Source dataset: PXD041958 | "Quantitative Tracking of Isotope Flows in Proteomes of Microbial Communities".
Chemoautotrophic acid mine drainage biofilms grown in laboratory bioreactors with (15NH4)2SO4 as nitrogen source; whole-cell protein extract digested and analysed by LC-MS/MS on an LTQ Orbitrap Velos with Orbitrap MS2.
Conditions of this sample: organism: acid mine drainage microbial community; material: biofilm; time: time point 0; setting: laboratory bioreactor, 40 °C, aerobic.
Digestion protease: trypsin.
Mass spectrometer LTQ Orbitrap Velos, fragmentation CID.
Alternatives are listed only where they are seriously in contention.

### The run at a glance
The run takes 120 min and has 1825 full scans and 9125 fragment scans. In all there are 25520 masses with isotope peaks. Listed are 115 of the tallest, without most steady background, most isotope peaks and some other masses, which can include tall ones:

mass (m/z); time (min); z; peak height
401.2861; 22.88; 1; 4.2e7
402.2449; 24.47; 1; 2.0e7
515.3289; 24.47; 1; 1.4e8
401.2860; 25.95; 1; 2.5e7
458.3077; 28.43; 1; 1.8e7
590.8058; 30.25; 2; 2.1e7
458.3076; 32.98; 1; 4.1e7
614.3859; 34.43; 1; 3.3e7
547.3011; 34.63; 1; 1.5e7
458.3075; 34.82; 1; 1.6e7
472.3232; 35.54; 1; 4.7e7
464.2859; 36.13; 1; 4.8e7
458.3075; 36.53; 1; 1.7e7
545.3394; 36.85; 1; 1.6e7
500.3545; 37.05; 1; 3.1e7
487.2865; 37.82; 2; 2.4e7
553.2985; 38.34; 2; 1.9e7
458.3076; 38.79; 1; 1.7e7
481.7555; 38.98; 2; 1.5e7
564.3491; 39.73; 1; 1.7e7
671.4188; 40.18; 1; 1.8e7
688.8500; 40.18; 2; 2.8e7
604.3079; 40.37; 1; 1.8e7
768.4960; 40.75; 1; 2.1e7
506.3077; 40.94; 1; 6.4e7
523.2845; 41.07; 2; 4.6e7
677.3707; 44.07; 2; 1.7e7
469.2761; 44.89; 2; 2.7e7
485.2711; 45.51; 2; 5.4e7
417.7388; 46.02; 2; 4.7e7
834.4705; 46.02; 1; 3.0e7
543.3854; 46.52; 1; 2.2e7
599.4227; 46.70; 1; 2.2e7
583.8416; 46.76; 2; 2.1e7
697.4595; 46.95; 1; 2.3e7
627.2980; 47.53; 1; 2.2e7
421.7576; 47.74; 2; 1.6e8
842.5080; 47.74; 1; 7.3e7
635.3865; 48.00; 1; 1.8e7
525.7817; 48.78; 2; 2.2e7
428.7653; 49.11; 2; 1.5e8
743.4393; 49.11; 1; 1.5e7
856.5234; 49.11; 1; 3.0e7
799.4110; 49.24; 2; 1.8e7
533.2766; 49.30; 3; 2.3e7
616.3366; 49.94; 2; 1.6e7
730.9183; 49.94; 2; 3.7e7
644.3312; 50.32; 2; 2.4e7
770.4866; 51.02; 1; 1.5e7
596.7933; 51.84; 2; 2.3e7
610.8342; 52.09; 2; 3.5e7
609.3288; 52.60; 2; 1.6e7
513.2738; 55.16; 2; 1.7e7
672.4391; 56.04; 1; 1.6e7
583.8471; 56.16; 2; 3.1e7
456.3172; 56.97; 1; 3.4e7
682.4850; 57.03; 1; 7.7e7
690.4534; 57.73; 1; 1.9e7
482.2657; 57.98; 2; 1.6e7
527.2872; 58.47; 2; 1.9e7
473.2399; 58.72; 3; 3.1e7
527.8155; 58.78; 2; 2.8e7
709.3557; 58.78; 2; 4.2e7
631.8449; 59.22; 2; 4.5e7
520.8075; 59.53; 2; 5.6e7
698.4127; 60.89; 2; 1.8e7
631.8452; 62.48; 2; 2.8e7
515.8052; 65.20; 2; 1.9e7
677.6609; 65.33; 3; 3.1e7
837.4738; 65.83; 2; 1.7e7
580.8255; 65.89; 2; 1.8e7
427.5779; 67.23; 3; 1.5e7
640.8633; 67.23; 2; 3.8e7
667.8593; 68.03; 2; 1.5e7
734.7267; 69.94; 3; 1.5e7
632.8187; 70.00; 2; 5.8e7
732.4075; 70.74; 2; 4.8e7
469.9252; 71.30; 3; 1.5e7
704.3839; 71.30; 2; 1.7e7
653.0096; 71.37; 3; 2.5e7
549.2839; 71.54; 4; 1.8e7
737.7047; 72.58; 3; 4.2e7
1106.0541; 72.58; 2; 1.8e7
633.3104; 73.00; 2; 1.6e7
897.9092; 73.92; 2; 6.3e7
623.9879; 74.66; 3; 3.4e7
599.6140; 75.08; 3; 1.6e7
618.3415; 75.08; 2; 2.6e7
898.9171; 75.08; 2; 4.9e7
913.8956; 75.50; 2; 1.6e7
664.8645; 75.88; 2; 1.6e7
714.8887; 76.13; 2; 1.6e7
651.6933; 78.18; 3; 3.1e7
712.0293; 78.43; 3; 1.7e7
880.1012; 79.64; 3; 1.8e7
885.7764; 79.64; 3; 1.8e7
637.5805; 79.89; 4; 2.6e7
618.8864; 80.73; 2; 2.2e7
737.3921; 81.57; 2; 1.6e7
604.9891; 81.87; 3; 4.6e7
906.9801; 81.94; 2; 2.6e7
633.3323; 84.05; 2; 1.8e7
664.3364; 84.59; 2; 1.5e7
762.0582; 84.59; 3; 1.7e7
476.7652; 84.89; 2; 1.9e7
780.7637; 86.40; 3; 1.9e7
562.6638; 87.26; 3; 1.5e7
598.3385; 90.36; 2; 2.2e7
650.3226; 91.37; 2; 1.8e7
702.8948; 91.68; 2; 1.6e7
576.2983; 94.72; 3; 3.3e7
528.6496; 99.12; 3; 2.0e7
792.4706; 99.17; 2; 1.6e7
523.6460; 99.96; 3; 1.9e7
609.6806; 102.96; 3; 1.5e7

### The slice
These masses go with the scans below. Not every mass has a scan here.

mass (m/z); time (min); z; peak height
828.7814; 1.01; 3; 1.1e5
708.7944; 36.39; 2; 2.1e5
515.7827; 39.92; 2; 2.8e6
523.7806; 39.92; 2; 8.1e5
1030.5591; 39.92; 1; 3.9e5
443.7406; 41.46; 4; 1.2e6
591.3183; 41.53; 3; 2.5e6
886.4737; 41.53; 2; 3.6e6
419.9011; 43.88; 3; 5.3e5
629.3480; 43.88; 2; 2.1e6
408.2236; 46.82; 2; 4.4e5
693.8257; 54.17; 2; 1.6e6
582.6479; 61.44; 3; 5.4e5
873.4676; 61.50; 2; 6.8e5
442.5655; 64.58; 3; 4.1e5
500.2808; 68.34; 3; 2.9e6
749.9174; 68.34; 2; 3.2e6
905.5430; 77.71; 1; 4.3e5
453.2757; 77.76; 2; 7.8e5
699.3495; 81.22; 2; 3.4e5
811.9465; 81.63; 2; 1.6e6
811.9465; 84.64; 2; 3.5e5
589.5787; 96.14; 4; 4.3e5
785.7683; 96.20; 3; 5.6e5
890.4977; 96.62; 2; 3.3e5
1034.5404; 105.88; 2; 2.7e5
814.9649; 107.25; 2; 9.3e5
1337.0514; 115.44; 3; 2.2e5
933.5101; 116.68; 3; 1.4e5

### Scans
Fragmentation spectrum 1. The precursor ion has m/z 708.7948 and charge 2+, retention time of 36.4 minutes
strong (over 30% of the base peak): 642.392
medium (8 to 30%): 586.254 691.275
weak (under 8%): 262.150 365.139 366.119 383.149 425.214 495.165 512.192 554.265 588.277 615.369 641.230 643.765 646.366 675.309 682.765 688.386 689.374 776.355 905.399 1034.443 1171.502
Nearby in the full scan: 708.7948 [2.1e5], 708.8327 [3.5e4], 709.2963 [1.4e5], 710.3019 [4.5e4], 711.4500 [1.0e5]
Peak identities:
262.150 → y2
365.139 → b3-H2O
366.119 → b3-NH3
383.149 → b3
425.214 → y3
495.165 → b4-NH3
512.192 → b4
586.254 → y9^2+
588.277 → y4
641.230 → b5
675.309 → y5
776.355 → y6
905.399 → y7
1034.443 → y8
1171.502 → y9
Best candidate: MNHEETSYYSR
Confidence: high, 99%

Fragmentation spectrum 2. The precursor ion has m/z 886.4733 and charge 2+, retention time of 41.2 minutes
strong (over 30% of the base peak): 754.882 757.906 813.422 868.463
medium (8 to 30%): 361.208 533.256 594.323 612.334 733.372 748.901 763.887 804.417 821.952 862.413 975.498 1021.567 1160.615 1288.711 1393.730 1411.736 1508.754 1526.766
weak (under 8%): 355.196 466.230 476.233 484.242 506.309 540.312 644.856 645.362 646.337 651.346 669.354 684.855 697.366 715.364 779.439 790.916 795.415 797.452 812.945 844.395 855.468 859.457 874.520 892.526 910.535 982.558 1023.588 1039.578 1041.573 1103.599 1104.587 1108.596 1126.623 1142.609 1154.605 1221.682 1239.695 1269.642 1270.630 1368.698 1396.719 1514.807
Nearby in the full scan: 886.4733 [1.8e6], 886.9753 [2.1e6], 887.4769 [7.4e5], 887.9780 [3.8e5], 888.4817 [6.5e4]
Peak identities:
355.196 → b3
361.208 → y3
466.230 → b4-H2O
476.233 → y4
484.242 → b4
533.256 → y5
540.312 → int(PQ[+0.9840]KGK)
594.323 → b5-H2O
612.334 → b5
644.856 → y12^2+
645.362 → y12^2+ iso1
646.337 → y6
651.346 → b6-H2O
669.354 → b6
697.366 → b13-H2O^2+
715.364 → y7-H2O
733.372 → y7
748.901 → y14-H2O^2+
754.882 → b14-H2O^2+
757.906 → y14^2+
763.887 → b14^2+
779.439 → b7-H2O
797.452 → b7
804.417 → b15-H2O^2+
812.945 → y15-H2O^2+
813.422 → b15^2+
821.952 → y15^2+
862.413 → y8
892.526 → b8-H2O
910.535 → b8
975.498 → y9
1021.567 → b9-H2O
1039.578 → b9
1103.599 → y10
1108.596 → b10-H2O
1142.609 → y11-H2O
1160.615 → y11
1221.682 → b11-H2O
1239.695 → b11
1288.711 → y12
1393.730 → b13-H2O
1411.736 → b13
1508.754 → b14-H2O
1514.807 → y14
1526.766 → b14
Best candidate: EKPQ[+0.9840]KGKIESIGDDVK
Confidence: high, 98%

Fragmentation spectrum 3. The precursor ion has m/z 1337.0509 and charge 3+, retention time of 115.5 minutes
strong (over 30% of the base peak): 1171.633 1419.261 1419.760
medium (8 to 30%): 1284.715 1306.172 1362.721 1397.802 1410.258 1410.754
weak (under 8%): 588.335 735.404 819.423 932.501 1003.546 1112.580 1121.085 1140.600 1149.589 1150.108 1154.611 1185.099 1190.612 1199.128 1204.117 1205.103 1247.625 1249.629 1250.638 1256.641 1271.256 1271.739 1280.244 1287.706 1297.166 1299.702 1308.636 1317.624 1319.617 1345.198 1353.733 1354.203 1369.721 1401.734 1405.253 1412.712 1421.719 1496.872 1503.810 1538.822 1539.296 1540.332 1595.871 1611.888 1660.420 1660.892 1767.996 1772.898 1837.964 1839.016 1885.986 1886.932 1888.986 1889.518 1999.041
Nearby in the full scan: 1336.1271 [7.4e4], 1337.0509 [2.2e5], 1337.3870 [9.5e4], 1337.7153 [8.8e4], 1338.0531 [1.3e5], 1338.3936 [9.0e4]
Peak identities:
819.423 → y7
932.501 → y8
1003.546 → y9
1112.580 → b21-NH3^2+
1121.085 → b21^2+
1140.600 → b22-H2O^2+
1149.589 → b22^2+
1154.611 → y11-NH3
1171.633 → y11
1190.612 → b23-NH3^2+
1199.128 → b23^2+
1247.625 → b24-H2O^2+
1256.641 → b24^2+
1284.715 → y12
1297.166 → b25-H2O^2+
1299.702 → b13
1306.172 → b25^2+
1353.733 → b26-H2O^2+
1354.203 → b26-NH3^2+
1362.721 → b26^2+
1397.802 → y13
1410.258 → b27-H2O^2+
1410.754 → b27-NH3^2+
1419.261 → b27^2+
1419.760 → b27^2+ iso1
1496.872 → y14
1538.822 → b30^2+
1611.888 → y15
1767.996 → y17
1999.041 → b19
Best candidate: TGTVQGLEGTKNITNEELLELGVDVLIPAAIENQITSK via the M+1 peak
Confidence: fairly high, 90%

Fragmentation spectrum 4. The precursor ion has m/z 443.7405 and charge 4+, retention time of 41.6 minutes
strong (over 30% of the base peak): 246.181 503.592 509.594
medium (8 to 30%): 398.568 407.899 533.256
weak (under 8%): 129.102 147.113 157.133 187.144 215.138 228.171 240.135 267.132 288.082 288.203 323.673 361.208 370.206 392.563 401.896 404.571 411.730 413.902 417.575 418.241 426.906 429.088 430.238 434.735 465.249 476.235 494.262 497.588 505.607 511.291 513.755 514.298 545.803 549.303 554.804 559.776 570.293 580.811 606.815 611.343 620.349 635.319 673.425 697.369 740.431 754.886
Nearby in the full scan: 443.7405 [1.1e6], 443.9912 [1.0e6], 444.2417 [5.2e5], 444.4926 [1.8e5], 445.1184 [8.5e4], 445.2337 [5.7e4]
Same neutral mass as scan 2, at another charge and at about the same time. Recurring here: that scan's y3, y4 and y5.
Peak identities:
129.102 → y1-H2O
147.113 → y1
228.171 → y2-H2O
240.135 → b2-H2O
246.181 → y2
267.132 → y5^2+
288.082 → int(GDD)
323.673 → y6^2+
361.208 → y3
413.902 → b11^3+
430.238 → y12^3+
476.235 → y4
505.607 → y14^3+
509.594 → b14^3+
511.291 → b9-H2O^2+
533.256 → y5
554.804 → b10-H2O^2+
580.811 → y11^2+
611.343 → b11-H2O^2+
620.349 → b11^2+
697.369 → b13-H2O^2+
754.886 → b14-H2O^2+
Best candidate: EKPQ[+0.9840]KGKIESIGDDVK
Confidence: fairly high, 90%

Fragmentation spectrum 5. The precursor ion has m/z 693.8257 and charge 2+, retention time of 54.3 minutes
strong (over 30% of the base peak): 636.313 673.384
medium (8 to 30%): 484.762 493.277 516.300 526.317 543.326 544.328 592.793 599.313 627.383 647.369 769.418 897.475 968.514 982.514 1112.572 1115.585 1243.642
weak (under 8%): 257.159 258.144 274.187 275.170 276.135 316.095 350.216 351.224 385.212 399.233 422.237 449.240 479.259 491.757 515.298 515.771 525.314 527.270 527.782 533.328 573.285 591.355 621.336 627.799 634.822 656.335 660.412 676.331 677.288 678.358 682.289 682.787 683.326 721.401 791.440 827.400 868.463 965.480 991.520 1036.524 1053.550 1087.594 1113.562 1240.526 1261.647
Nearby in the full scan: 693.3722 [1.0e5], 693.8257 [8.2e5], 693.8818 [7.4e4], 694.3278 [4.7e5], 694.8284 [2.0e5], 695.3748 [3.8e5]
Peak identities:
316.095 → b3-H2O
479.259 → y4
491.757 → y8^2+
527.270 → y9^2+
592.793 → y10^2+
627.799 → y11-NH3^2+
636.313 → y11^2+
721.401 → y6
868.463 → y7
965.480 → y8-NH3
982.514 → y8
1036.524 → y9-NH3
1053.550 → y9
1240.526 → b11
Best candidate: DSMANFNKFNAK
Confidence: high, 99%

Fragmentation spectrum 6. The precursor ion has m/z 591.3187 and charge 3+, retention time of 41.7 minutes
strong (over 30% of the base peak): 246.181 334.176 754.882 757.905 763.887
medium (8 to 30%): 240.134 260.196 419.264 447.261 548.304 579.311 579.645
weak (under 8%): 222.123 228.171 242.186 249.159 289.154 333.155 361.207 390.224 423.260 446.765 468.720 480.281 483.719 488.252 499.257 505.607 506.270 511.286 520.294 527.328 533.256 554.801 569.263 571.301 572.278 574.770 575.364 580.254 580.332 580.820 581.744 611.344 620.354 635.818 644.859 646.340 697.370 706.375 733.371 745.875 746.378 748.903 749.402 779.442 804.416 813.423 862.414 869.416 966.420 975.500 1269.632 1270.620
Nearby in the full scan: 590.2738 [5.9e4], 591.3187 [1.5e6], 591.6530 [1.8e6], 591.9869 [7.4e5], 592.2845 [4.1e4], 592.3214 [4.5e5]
The same neutral mass as scan 4, in a different charge state and at about the same time. Recurring here: that scan's b11^2+, y2, y3, y5 and y14^3+.
Peak identities:
228.171 → y2-H2O
240.134 → b2-H2O
242.186 → int(KI)
246.181 → y2
361.207 → y3
390.224 → b7-H2O^2+
446.765 → b8-H2O^2+
447.261 → b8-NH3^2+
488.252 → y9^2+
505.607 → y14^3+
511.286 → b9-H2O^2+
520.294 → b9^2+
533.256 → y5
548.304 → y15^3+
554.801 → b10-H2O^2+
611.344 → b11-H2O^2+
620.354 → b11^2+
644.859 → y12^2+
646.340 → y6
697.370 → b13-H2O^2+
706.375 → b13^2+
733.371 → y7
748.903 → y14-H2O^2+
749.402 → y14-H2O^2+ iso1
754.882 → b14-H2O^2+
757.905 → y14^2+
763.887 → b14^2+
779.442 → b7-H2O
804.416 → b15-H2O^2+
813.423 → b15^2+
862.414 → y8
975.500 → y9
Best candidate: EKPQ[+0.9840]KGKIESIGDDVK
Confidence: fairly high, 95%

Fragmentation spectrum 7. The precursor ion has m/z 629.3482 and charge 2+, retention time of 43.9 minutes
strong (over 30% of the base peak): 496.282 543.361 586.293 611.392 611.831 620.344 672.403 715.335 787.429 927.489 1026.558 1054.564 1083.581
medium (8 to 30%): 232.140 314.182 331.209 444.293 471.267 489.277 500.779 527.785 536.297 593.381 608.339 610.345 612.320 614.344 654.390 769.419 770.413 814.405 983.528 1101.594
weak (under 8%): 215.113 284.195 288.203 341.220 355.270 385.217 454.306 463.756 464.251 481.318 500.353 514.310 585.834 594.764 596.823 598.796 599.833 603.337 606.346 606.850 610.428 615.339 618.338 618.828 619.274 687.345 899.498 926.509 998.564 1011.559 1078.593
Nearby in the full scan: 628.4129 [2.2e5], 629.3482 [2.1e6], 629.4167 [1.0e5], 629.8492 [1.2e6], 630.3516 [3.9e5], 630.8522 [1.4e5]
Peak identities:
215.113 → y2-NH3
232.140 → y2
314.182 → y3-NH3
331.209 → y3
385.217 → y7-H2O^2+
444.293 → y4
463.756 → y8-NH3^2+
464.251 → b9^2+
471.267 → b5
500.779 → y9^2+
527.785 → y10-NH3^2+
536.297 → y10^2+
543.361 → y5
585.834 → y11^2+
586.293 → b6
620.344 → parent-H2O^2+
654.390 → y6-H2O
672.403 → y6
687.345 → a7
715.335 → b7
769.419 → y7-H2O
787.429 → y7
814.405 → b8
899.498 → a9
926.509 → y8-NH3
927.489 → b9
983.528 → y9-NH3
998.564 → a10
1026.558 → b10
1054.564 → y10-NH3
1083.581 → b11
Best candidate: SVAGRDEVLVGR
Confidence: high, 99%

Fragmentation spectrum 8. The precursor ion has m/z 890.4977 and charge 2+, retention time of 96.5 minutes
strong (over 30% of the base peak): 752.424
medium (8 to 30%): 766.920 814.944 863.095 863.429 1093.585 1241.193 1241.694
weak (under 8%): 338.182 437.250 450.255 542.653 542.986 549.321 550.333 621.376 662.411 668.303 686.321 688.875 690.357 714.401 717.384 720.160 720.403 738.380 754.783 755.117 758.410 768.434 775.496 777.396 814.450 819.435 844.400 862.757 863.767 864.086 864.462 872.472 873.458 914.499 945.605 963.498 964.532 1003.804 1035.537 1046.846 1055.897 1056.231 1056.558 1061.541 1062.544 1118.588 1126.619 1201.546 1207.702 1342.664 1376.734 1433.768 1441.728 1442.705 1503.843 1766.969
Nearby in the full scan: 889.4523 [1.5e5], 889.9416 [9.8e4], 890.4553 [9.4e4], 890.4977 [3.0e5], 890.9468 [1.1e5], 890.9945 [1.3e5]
Peak identities:
450.255 → y4
549.321 → y5
662.411 → y6
752.424 → y14^2+
775.496 → y7
945.605 → y9
1118.588 → b10
1207.702 → y11
1503.843 → y14
Best candidate: YLPAQDFGILIVTTTK
Confidence: fairly high, 90%

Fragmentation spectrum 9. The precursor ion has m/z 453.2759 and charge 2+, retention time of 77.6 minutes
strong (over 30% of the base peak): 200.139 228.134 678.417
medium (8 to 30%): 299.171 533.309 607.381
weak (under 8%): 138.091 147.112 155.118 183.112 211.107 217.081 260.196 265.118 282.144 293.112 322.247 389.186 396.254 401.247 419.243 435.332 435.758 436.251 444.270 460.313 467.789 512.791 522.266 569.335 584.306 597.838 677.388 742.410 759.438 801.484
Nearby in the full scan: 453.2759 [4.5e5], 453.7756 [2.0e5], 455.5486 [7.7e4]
Peak identities:
147.112 → y1
200.139 → a2
211.107 → b2-NH3
228.134 → b2
260.196 → y2
282.144 → b3-NH3
299.171 → b3
396.254 → y7^2+
444.270 → parent-H2O^2+
460.313 → y4
607.381 → y5
678.417 → y6
742.410 → b7-NH3
759.438 → b7
Best candidate: NLAFSLLK
Confidence: high, 99%

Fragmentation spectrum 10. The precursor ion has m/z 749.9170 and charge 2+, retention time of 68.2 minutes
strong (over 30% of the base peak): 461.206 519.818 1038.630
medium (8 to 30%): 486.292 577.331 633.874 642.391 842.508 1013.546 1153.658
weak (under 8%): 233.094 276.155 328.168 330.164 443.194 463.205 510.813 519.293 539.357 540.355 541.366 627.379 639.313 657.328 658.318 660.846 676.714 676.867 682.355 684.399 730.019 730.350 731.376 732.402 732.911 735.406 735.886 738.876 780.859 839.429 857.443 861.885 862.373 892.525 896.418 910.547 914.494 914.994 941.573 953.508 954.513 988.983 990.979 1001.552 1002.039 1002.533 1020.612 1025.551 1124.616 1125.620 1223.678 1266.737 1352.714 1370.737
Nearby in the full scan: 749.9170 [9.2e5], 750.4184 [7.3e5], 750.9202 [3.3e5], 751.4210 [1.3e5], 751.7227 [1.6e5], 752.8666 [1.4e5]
Peak identities:
233.094 → b2
276.155 → y2
328.168 → b3-H2O
330.164 → int(TLD)
443.194 → b4-H2O
461.206 → b4
486.292 → y4
510.813 → y9-H2O^2+
519.818 → y9^2+
577.331 → y10^2+
633.874 → y11^2+
639.313 → b6-H2O
642.391 → y5
657.328 → b6
676.867 → b12^2+
684.399 → y12^2+
839.429 → b8-H2O
842.508 → y7
857.443 → b8
941.573 → y8
1013.546 → b9
1020.612 → y9-H2O
1038.630 → y9
1153.658 → y10
1223.678 → b11
1266.737 → y11
1352.714 → b12
Best candidate: MTLDPVSLRPIEK
Confidence: high, 99%

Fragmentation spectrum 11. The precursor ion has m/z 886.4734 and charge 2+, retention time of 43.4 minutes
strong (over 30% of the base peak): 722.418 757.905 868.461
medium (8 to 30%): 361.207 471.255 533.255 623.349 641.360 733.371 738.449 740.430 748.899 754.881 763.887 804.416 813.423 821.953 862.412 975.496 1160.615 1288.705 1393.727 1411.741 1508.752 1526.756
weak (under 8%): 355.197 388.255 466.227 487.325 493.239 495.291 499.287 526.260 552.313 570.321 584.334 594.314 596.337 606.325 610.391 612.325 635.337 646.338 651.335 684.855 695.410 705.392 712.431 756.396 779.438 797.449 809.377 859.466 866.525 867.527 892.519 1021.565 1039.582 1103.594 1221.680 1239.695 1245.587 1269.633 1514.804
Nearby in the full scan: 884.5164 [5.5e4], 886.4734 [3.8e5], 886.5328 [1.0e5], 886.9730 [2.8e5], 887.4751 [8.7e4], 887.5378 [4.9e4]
Same precursor as scan 2, but 2 min later. Shared peaks include that scan's y8, y9, y10, y11, y12, y14, y14^2+ and y15^2+.
Peak identities:
355.197 → b3
361.207 → y3
466.227 → b4-H2O
533.255 → y5
646.338 → y6
733.371 → y7
748.899 → y14-H2O^2+
754.881 → b14-H2O^2+
757.905 → y14^2+
763.887 → b14^2+
779.438 → b7-H2O
797.449 → b7
804.416 → b15-H2O^2+
813.423 → b15^2+
821.953 → y15^2+
862.412 → y8
892.519 → b8-H2O
975.496 → y9
1021.565 → b9-H2O
1039.582 → b9
1103.594 → y10
1160.615 → y11
1221.680 → b11-H2O
1239.695 → b11
1288.705 → y12
1393.727 → b13-H2O
1411.741 → b13
1508.752 → b14-H2O
1514.804 → y14
1526.756 → b14
Best candidate: EKPQ[+0.9840]KGKIESIGDDVK
Confidence: high, 98%

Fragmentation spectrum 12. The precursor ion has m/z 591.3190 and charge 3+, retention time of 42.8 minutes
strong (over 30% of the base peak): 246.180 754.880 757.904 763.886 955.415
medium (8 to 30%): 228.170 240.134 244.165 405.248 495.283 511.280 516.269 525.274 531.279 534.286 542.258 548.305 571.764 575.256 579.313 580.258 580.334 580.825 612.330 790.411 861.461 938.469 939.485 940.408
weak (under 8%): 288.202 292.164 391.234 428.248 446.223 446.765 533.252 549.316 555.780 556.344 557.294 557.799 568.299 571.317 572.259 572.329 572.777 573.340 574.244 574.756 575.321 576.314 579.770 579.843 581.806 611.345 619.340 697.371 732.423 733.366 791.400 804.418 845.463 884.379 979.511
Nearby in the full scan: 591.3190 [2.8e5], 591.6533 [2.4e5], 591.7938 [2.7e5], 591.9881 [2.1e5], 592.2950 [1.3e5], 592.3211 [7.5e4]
Peak identities:
228.170 → y2-H2O
240.134 → b2-H2O
246.180 → y2
428.248 → int(GKIE)
446.765 → b8-H2O^2+
511.280 → b9-H2O^2+
533.252 → y5
548.305 → y15^3+
611.345 → b11-H2O^2+
612.330 → b5
697.371 → b13-H2O^2+
733.366 → y7
754.880 → b14-H2O^2+
757.904 → y14^2+
763.886 → b14^2+
804.418 → b15-H2O^2+
Best candidate: EKPQ[+0.9840]KGKIESIGDDVK
Confidence: low, 40%
Also possible: anything else (low, 60%)

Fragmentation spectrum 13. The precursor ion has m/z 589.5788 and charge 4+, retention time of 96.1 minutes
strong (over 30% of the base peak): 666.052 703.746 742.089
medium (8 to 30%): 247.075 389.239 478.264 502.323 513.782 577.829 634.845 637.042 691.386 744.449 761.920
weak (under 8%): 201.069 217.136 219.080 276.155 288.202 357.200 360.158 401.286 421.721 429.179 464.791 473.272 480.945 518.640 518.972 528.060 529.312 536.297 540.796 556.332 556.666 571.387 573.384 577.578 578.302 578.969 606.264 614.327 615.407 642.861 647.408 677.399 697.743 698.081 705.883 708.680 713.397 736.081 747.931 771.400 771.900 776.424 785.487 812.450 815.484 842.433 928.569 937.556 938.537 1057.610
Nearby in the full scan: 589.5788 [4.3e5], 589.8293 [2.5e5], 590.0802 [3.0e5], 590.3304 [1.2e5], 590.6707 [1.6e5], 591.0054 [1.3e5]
Peak identities:
219.080 → a2
247.075 → b2
288.202 → y2
360.158 → b3
401.286 → y3
429.179 → b4-H2O
473.272 → y8^2+
480.945 → y12^3+
518.640 → y13^3+
518.972 → y13^3+ iso1
528.060 → y18^4+
536.297 → b9^2+
556.332 → y14^3+
556.666 → y14^3+ iso1
637.042 → y16^3+
642.861 → y11^2+
666.052 → y17^3+
703.746 → y18^3+
705.883 → b12^2+
742.089 → y19^3+
Best candidate: MDLSEILIRPIQ[+0.9840]TEKADILR
Confidence: fairly high, 95%

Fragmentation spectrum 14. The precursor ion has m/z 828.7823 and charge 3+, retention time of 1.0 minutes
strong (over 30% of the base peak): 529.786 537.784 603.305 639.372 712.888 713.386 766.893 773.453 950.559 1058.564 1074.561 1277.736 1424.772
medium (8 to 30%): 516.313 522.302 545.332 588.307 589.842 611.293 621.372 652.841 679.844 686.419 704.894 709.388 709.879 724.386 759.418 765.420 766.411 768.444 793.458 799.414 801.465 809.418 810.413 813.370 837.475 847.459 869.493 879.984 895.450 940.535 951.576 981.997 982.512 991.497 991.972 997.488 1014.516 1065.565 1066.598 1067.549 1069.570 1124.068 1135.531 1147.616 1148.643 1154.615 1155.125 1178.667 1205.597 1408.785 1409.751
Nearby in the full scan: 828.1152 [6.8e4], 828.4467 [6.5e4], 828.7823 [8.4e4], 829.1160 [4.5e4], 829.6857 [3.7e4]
Peak identities:
516.313 → y4
529.786 → y10^2+
603.305 → y11^2+
652.841 → y12^2+
686.419 → y6
709.388 → y13^2+
724.386 → b7
765.420 → y21^3+
766.893 → y14^2+
773.453 → y7
837.475 → b8
879.984 → y16^2+
950.559 → b9
1058.564 → y10
1147.616 → y21^2+
1178.667 → b11
1205.597 → y11
1277.736 → b12
1424.772 → b13
Best candidate: TSPPDILLLDIVM[+15.9949]PGMSGLDLLR via the M+2 peak
Confidence: medium, 75%
Also possible: TSPPDILLLDIVMPGM[+15.9949]SGLDLLR via the M+2 peak (very low, 25%)

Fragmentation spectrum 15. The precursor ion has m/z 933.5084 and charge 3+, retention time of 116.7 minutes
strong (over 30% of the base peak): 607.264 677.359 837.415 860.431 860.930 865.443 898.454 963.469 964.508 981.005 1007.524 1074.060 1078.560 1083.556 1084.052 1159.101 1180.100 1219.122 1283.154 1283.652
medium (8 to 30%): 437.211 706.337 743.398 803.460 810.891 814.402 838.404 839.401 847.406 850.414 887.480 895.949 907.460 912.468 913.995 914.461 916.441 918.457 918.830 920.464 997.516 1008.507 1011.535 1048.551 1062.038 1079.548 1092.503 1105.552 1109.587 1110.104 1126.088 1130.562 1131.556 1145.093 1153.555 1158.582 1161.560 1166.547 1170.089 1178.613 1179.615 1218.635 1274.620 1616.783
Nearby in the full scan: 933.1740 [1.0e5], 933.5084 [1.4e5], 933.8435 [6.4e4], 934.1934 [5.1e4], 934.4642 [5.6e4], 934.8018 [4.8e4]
Peak identities: no ion series assigned
Best candidate: none found

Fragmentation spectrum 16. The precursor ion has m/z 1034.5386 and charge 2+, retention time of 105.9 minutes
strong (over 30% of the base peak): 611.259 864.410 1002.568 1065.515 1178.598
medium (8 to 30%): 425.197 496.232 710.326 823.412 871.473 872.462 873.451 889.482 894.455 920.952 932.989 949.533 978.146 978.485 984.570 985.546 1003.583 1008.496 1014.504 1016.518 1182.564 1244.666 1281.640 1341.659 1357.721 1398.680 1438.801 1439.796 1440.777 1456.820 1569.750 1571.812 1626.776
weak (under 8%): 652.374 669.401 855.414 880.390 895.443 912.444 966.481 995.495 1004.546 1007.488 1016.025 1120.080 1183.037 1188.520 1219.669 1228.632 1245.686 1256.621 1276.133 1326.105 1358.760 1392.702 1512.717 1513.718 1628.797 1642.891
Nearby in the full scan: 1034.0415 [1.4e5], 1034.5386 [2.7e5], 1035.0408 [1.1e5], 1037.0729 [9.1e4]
Peak identities:
425.197 → y3
496.232 → y4
611.259 → y5
652.374 → b7-NH3
669.401 → b7
710.326 → y6
823.412 → y7
855.414 → y17-H2O^2+
864.410 → y17^2+
871.473 → b9-H2O
872.462 → b9-NH3
889.482 → b9
894.455 → y8
912.444 → y18-NH3^2+
920.952 → y18^2+
984.570 → b10-H2O
985.546 → b10-NH3
1002.568 → b10
1008.496 → y9
1065.515 → y10
1178.598 → y11
1244.666 → b13
1341.659 → y12
1357.721 → b14
1398.680 → y13
1438.801 → b15-H2O
1439.796 → b15-NH3
1456.820 → b15
1512.717 → y14
1513.718 → y14 iso1
1569.750 → y15
1571.812 → b16
1626.776 → y16
1642.891 → b17
Best candidate: ILITGGNGYIGNALVDAFCR via the M+1 peak
Confidence: high, 99%

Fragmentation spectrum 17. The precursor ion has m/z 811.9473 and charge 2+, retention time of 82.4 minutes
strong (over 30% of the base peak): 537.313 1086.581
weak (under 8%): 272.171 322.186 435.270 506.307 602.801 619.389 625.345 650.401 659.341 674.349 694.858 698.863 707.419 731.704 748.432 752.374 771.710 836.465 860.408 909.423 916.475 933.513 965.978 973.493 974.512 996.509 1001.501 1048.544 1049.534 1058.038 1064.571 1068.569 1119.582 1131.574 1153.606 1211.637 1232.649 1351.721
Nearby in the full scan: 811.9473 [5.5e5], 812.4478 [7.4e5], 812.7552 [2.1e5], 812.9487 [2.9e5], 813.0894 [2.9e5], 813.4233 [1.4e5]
Peak identities:
272.171 → y2
537.313 → y5
650.401 → y6
674.349 → b6
698.863 → y13^2+
707.419 → y7
836.465 → y8
916.475 → b8
973.493 → b9
1064.571 → y10
1068.569 → b10-H2O
1086.581 → b10
1211.637 → y11
1351.721 → b13
Best candidate: LLGQFDLEGIPPAPR
Confidence: high, 99%

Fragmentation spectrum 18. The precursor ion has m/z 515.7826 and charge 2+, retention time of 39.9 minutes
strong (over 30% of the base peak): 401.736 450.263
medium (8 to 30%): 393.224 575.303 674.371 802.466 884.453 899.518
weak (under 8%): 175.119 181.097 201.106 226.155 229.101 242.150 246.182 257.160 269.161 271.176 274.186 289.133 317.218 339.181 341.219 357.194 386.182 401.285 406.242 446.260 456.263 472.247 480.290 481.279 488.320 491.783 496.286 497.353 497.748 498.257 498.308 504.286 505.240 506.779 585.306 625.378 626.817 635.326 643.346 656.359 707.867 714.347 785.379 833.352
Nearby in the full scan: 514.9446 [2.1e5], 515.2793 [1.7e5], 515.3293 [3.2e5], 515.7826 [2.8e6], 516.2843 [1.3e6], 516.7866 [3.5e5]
Peak identities:
201.106 → a2
226.155 → int(PK)
229.101 → b2
246.182 → y2
317.218 → y3
339.181 → b3-H2O
357.194 → b3
393.224 → y7-NH3^2+
401.736 → y7^2+
446.260 → y4
450.263 → y8^2+
456.263 → b4
506.779 → parent-H2O^2+
575.303 → y5
585.306 → b5
656.359 → y6-H2O
674.371 → y6
714.347 → b6
785.379 → b7
802.466 → y7
884.453 → b8
899.518 → y8
Best candidate: MPKVQ[+0.9840]EAVK
Confidence: high, 99%

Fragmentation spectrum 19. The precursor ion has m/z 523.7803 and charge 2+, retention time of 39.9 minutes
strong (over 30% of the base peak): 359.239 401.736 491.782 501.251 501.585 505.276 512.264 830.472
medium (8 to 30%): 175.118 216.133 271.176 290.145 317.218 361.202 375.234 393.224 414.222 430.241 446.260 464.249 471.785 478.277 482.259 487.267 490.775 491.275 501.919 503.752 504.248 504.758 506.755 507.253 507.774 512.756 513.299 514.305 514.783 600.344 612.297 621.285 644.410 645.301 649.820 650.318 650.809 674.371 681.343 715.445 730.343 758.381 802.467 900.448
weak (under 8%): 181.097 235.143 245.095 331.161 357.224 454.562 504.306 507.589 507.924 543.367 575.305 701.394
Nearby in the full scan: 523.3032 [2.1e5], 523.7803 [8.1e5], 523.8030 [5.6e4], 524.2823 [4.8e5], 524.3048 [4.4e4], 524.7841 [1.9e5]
Relative to scan 18, this peptide measures about 16.00 Da heavier. Shared peaks include that scan's y3, y4, y5, y6, y7 and y7^2+. Shifted by that mass: that scan's b2 to 245.095, b6 to 730.343, b8 to 900.448.
Peak identities:
181.097 → b2-CH4SO
245.095 → b2
317.218 → y3
393.224 → y7-NH3^2+
401.736 → y7^2+
446.260 → y4
491.782 → parent-CH4SO^2+
575.305 → y5
674.371 → y6
730.343 → b6
802.467 → y7
900.448 → b8
Best candidate: M[+15.9949]PKVQ[+0.9840]EAVK
Confidence: high, 98%

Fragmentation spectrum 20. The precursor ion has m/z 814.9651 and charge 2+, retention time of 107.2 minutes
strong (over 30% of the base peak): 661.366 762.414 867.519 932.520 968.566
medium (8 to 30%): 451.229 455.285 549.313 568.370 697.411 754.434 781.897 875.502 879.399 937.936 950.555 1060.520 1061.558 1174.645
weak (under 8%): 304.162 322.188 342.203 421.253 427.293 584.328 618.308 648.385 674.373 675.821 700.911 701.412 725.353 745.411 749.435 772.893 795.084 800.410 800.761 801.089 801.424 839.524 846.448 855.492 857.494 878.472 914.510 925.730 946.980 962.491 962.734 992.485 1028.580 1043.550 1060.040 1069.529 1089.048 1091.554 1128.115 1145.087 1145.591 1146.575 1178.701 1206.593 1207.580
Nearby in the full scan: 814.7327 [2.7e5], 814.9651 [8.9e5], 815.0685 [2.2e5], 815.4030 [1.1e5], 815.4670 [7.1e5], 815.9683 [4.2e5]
Peak identities:
304.162 → y2
342.203 → b3
427.293 → a4
451.229 → y3
455.285 → b4
568.370 → b5
661.366 → y5
697.411 → b6
700.911 → y12^2+
701.412 → y12^2+ iso1
754.434 → b7
762.414 → y6
839.524 → a8
857.494 → y7-H2O
867.519 → b8
875.502 → y7
914.510 → y8-H2O
932.520 → y8
950.555 → b9-H2O
968.566 → b9
1043.550 → y9-H2O
1061.558 → y9
1174.645 → y10
1178.701 → b11
Best candidate: VELILEGLTPLFER
Confidence: high, 99%

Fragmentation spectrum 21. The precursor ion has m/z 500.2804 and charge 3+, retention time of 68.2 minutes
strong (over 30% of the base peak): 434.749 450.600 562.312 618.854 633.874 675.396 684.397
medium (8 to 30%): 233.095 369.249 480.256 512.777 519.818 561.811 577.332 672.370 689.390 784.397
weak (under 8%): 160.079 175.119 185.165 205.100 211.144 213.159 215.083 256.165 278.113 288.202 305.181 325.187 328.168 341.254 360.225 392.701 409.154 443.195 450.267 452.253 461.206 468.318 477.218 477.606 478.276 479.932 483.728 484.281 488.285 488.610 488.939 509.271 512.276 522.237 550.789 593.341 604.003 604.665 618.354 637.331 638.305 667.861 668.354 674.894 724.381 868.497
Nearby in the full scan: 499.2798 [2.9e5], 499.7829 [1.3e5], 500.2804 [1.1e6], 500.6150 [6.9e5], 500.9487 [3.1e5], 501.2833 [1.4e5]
Same neutral mass as scan 10, at another charge and at about the same time. Shared peaks include that scan's b2, b4, y9^2+, y10^2+, y11^2+ and y12^2+.
Peak identities:
205.100 → a2
211.144 → int(PI)
215.083 → b2-H2O
233.095 → b2
328.168 → b3-H2O
443.195 → b4-H2O
461.206 → b4
519.818 → y9^2+
577.332 → y10^2+
633.874 → y11^2+
667.861 → b12-H2O^2+
668.354 → b12-NH3^2+
675.396 → y12-H2O^2+
684.397 → y12^2+
Best candidate: MTLDPVSLRPIEK
Confidence: fairly high, 90%

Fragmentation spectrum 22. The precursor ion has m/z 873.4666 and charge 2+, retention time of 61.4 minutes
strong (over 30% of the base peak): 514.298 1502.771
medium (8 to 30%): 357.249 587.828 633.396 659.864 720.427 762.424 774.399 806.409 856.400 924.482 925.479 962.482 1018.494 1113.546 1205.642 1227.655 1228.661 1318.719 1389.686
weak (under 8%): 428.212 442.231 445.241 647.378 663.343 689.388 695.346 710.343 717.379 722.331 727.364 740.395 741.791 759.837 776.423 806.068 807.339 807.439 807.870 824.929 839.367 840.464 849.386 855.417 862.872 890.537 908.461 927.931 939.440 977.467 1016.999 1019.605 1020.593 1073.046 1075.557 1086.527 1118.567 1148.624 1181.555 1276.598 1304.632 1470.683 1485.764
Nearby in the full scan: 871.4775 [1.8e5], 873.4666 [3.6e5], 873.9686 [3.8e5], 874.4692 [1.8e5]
Peak identities:
357.249 → y3
428.212 → b4
442.231 → int(VNDL)
633.396 → y5
659.864 → y11^2+
695.346 → b12^2+
710.343 → b7-NH3
717.379 → y12^2+
727.364 → b7
774.399 → y13^2+
839.367 → b8-NH3
856.400 → b8
890.537 → y7
1113.546 → b10
1148.624 → y9
1205.642 → y10
1276.598 → b11
1318.719 → y11
1389.686 → b12
1485.764 → b13-NH3
1502.771 → b13
Best candidate: VVNDLGEEKEYIIPK
Confidence: high, 99%

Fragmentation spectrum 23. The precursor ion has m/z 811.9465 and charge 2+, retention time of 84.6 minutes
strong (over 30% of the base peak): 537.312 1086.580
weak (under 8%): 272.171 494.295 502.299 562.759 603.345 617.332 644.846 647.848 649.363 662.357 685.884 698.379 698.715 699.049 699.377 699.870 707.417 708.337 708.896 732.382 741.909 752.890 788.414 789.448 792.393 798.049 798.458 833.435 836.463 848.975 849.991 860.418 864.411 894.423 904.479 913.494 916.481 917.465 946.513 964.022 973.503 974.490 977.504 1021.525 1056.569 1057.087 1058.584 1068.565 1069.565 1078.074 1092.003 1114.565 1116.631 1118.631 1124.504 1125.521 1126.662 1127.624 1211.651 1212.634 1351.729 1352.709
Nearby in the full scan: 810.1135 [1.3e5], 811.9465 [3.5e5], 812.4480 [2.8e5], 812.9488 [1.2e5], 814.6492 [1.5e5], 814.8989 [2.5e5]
The same precursor as scan 17, but 2 min later. Recurring here: scan 17's b9, b10, b13, y2, y5, y7, y8 and y11.
Peak identities:
272.171 → y2
537.312 → y5
707.417 → y7
836.463 → y8
916.481 → b8
973.503 → b9
1058.584 → a10
1068.565 → b10-H2O
1069.565 → b10-NH3
1086.580 → b10
1211.651 → y11
1351.729 → b13
Best candidate: LLGQFDLEGIPPAPR
Confidence: fairly high, 90%

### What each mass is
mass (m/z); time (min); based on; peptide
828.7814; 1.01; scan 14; TSPPDILLLDIVM[+15.9949]PGMSGLDLLR via the M+2 peak (site uncertain)
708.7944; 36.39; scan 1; MNHEETSYYSR
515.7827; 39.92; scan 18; MPKVQ[+0.9840]EAVK
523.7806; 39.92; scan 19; M[+15.9949]PKVQ[+0.9840]EAVK
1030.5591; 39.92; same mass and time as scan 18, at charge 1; MPKVQ[+0.9840]EAVK
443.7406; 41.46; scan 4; EKPQ[+0.9840]KGKIESIGDDVK
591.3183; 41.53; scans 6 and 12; EKPQ[+0.9840]KGKIESIGDDVK
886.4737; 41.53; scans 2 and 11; EKPQ[+0.9840]KGKIESIGDDVK
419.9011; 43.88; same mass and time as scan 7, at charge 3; SVAGRDEVLVGR
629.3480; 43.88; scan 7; SVAGRDEVLVGR
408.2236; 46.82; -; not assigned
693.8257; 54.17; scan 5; DSMANFNKFNAK
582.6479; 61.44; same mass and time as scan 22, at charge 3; VVNDLGEEKEYIIPK
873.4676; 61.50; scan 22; VVNDLGEEKEYIIPK
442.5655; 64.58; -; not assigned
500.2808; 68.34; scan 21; MTLDPVSLRPIEK
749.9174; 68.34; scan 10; MTLDPVSLRPIEK
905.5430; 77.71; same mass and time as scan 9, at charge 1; NLAFSLLK
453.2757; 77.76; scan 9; NLAFSLLK
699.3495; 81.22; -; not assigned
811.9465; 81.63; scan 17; LLGQFDLEGIPPAPR
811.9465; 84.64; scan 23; LLGQFDLEGIPPAPR
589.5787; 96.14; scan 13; MDLSEILIRPIQ[+0.9840]TEKADILR
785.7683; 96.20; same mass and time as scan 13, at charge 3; MDLSEILIRPIQ[+0.9840]TEKADILR
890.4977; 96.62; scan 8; YLPAQDFGILIVTTTK
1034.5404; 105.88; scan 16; ILITGGNGYIGNALVDAFCR via the M+1 peak
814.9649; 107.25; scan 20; VELILEGLTPLFER
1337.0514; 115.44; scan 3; TGTVQGLEGTKNITNEELLELGVDVLIPAAIENQITSK via the M+1 peak
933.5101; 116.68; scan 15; not assigned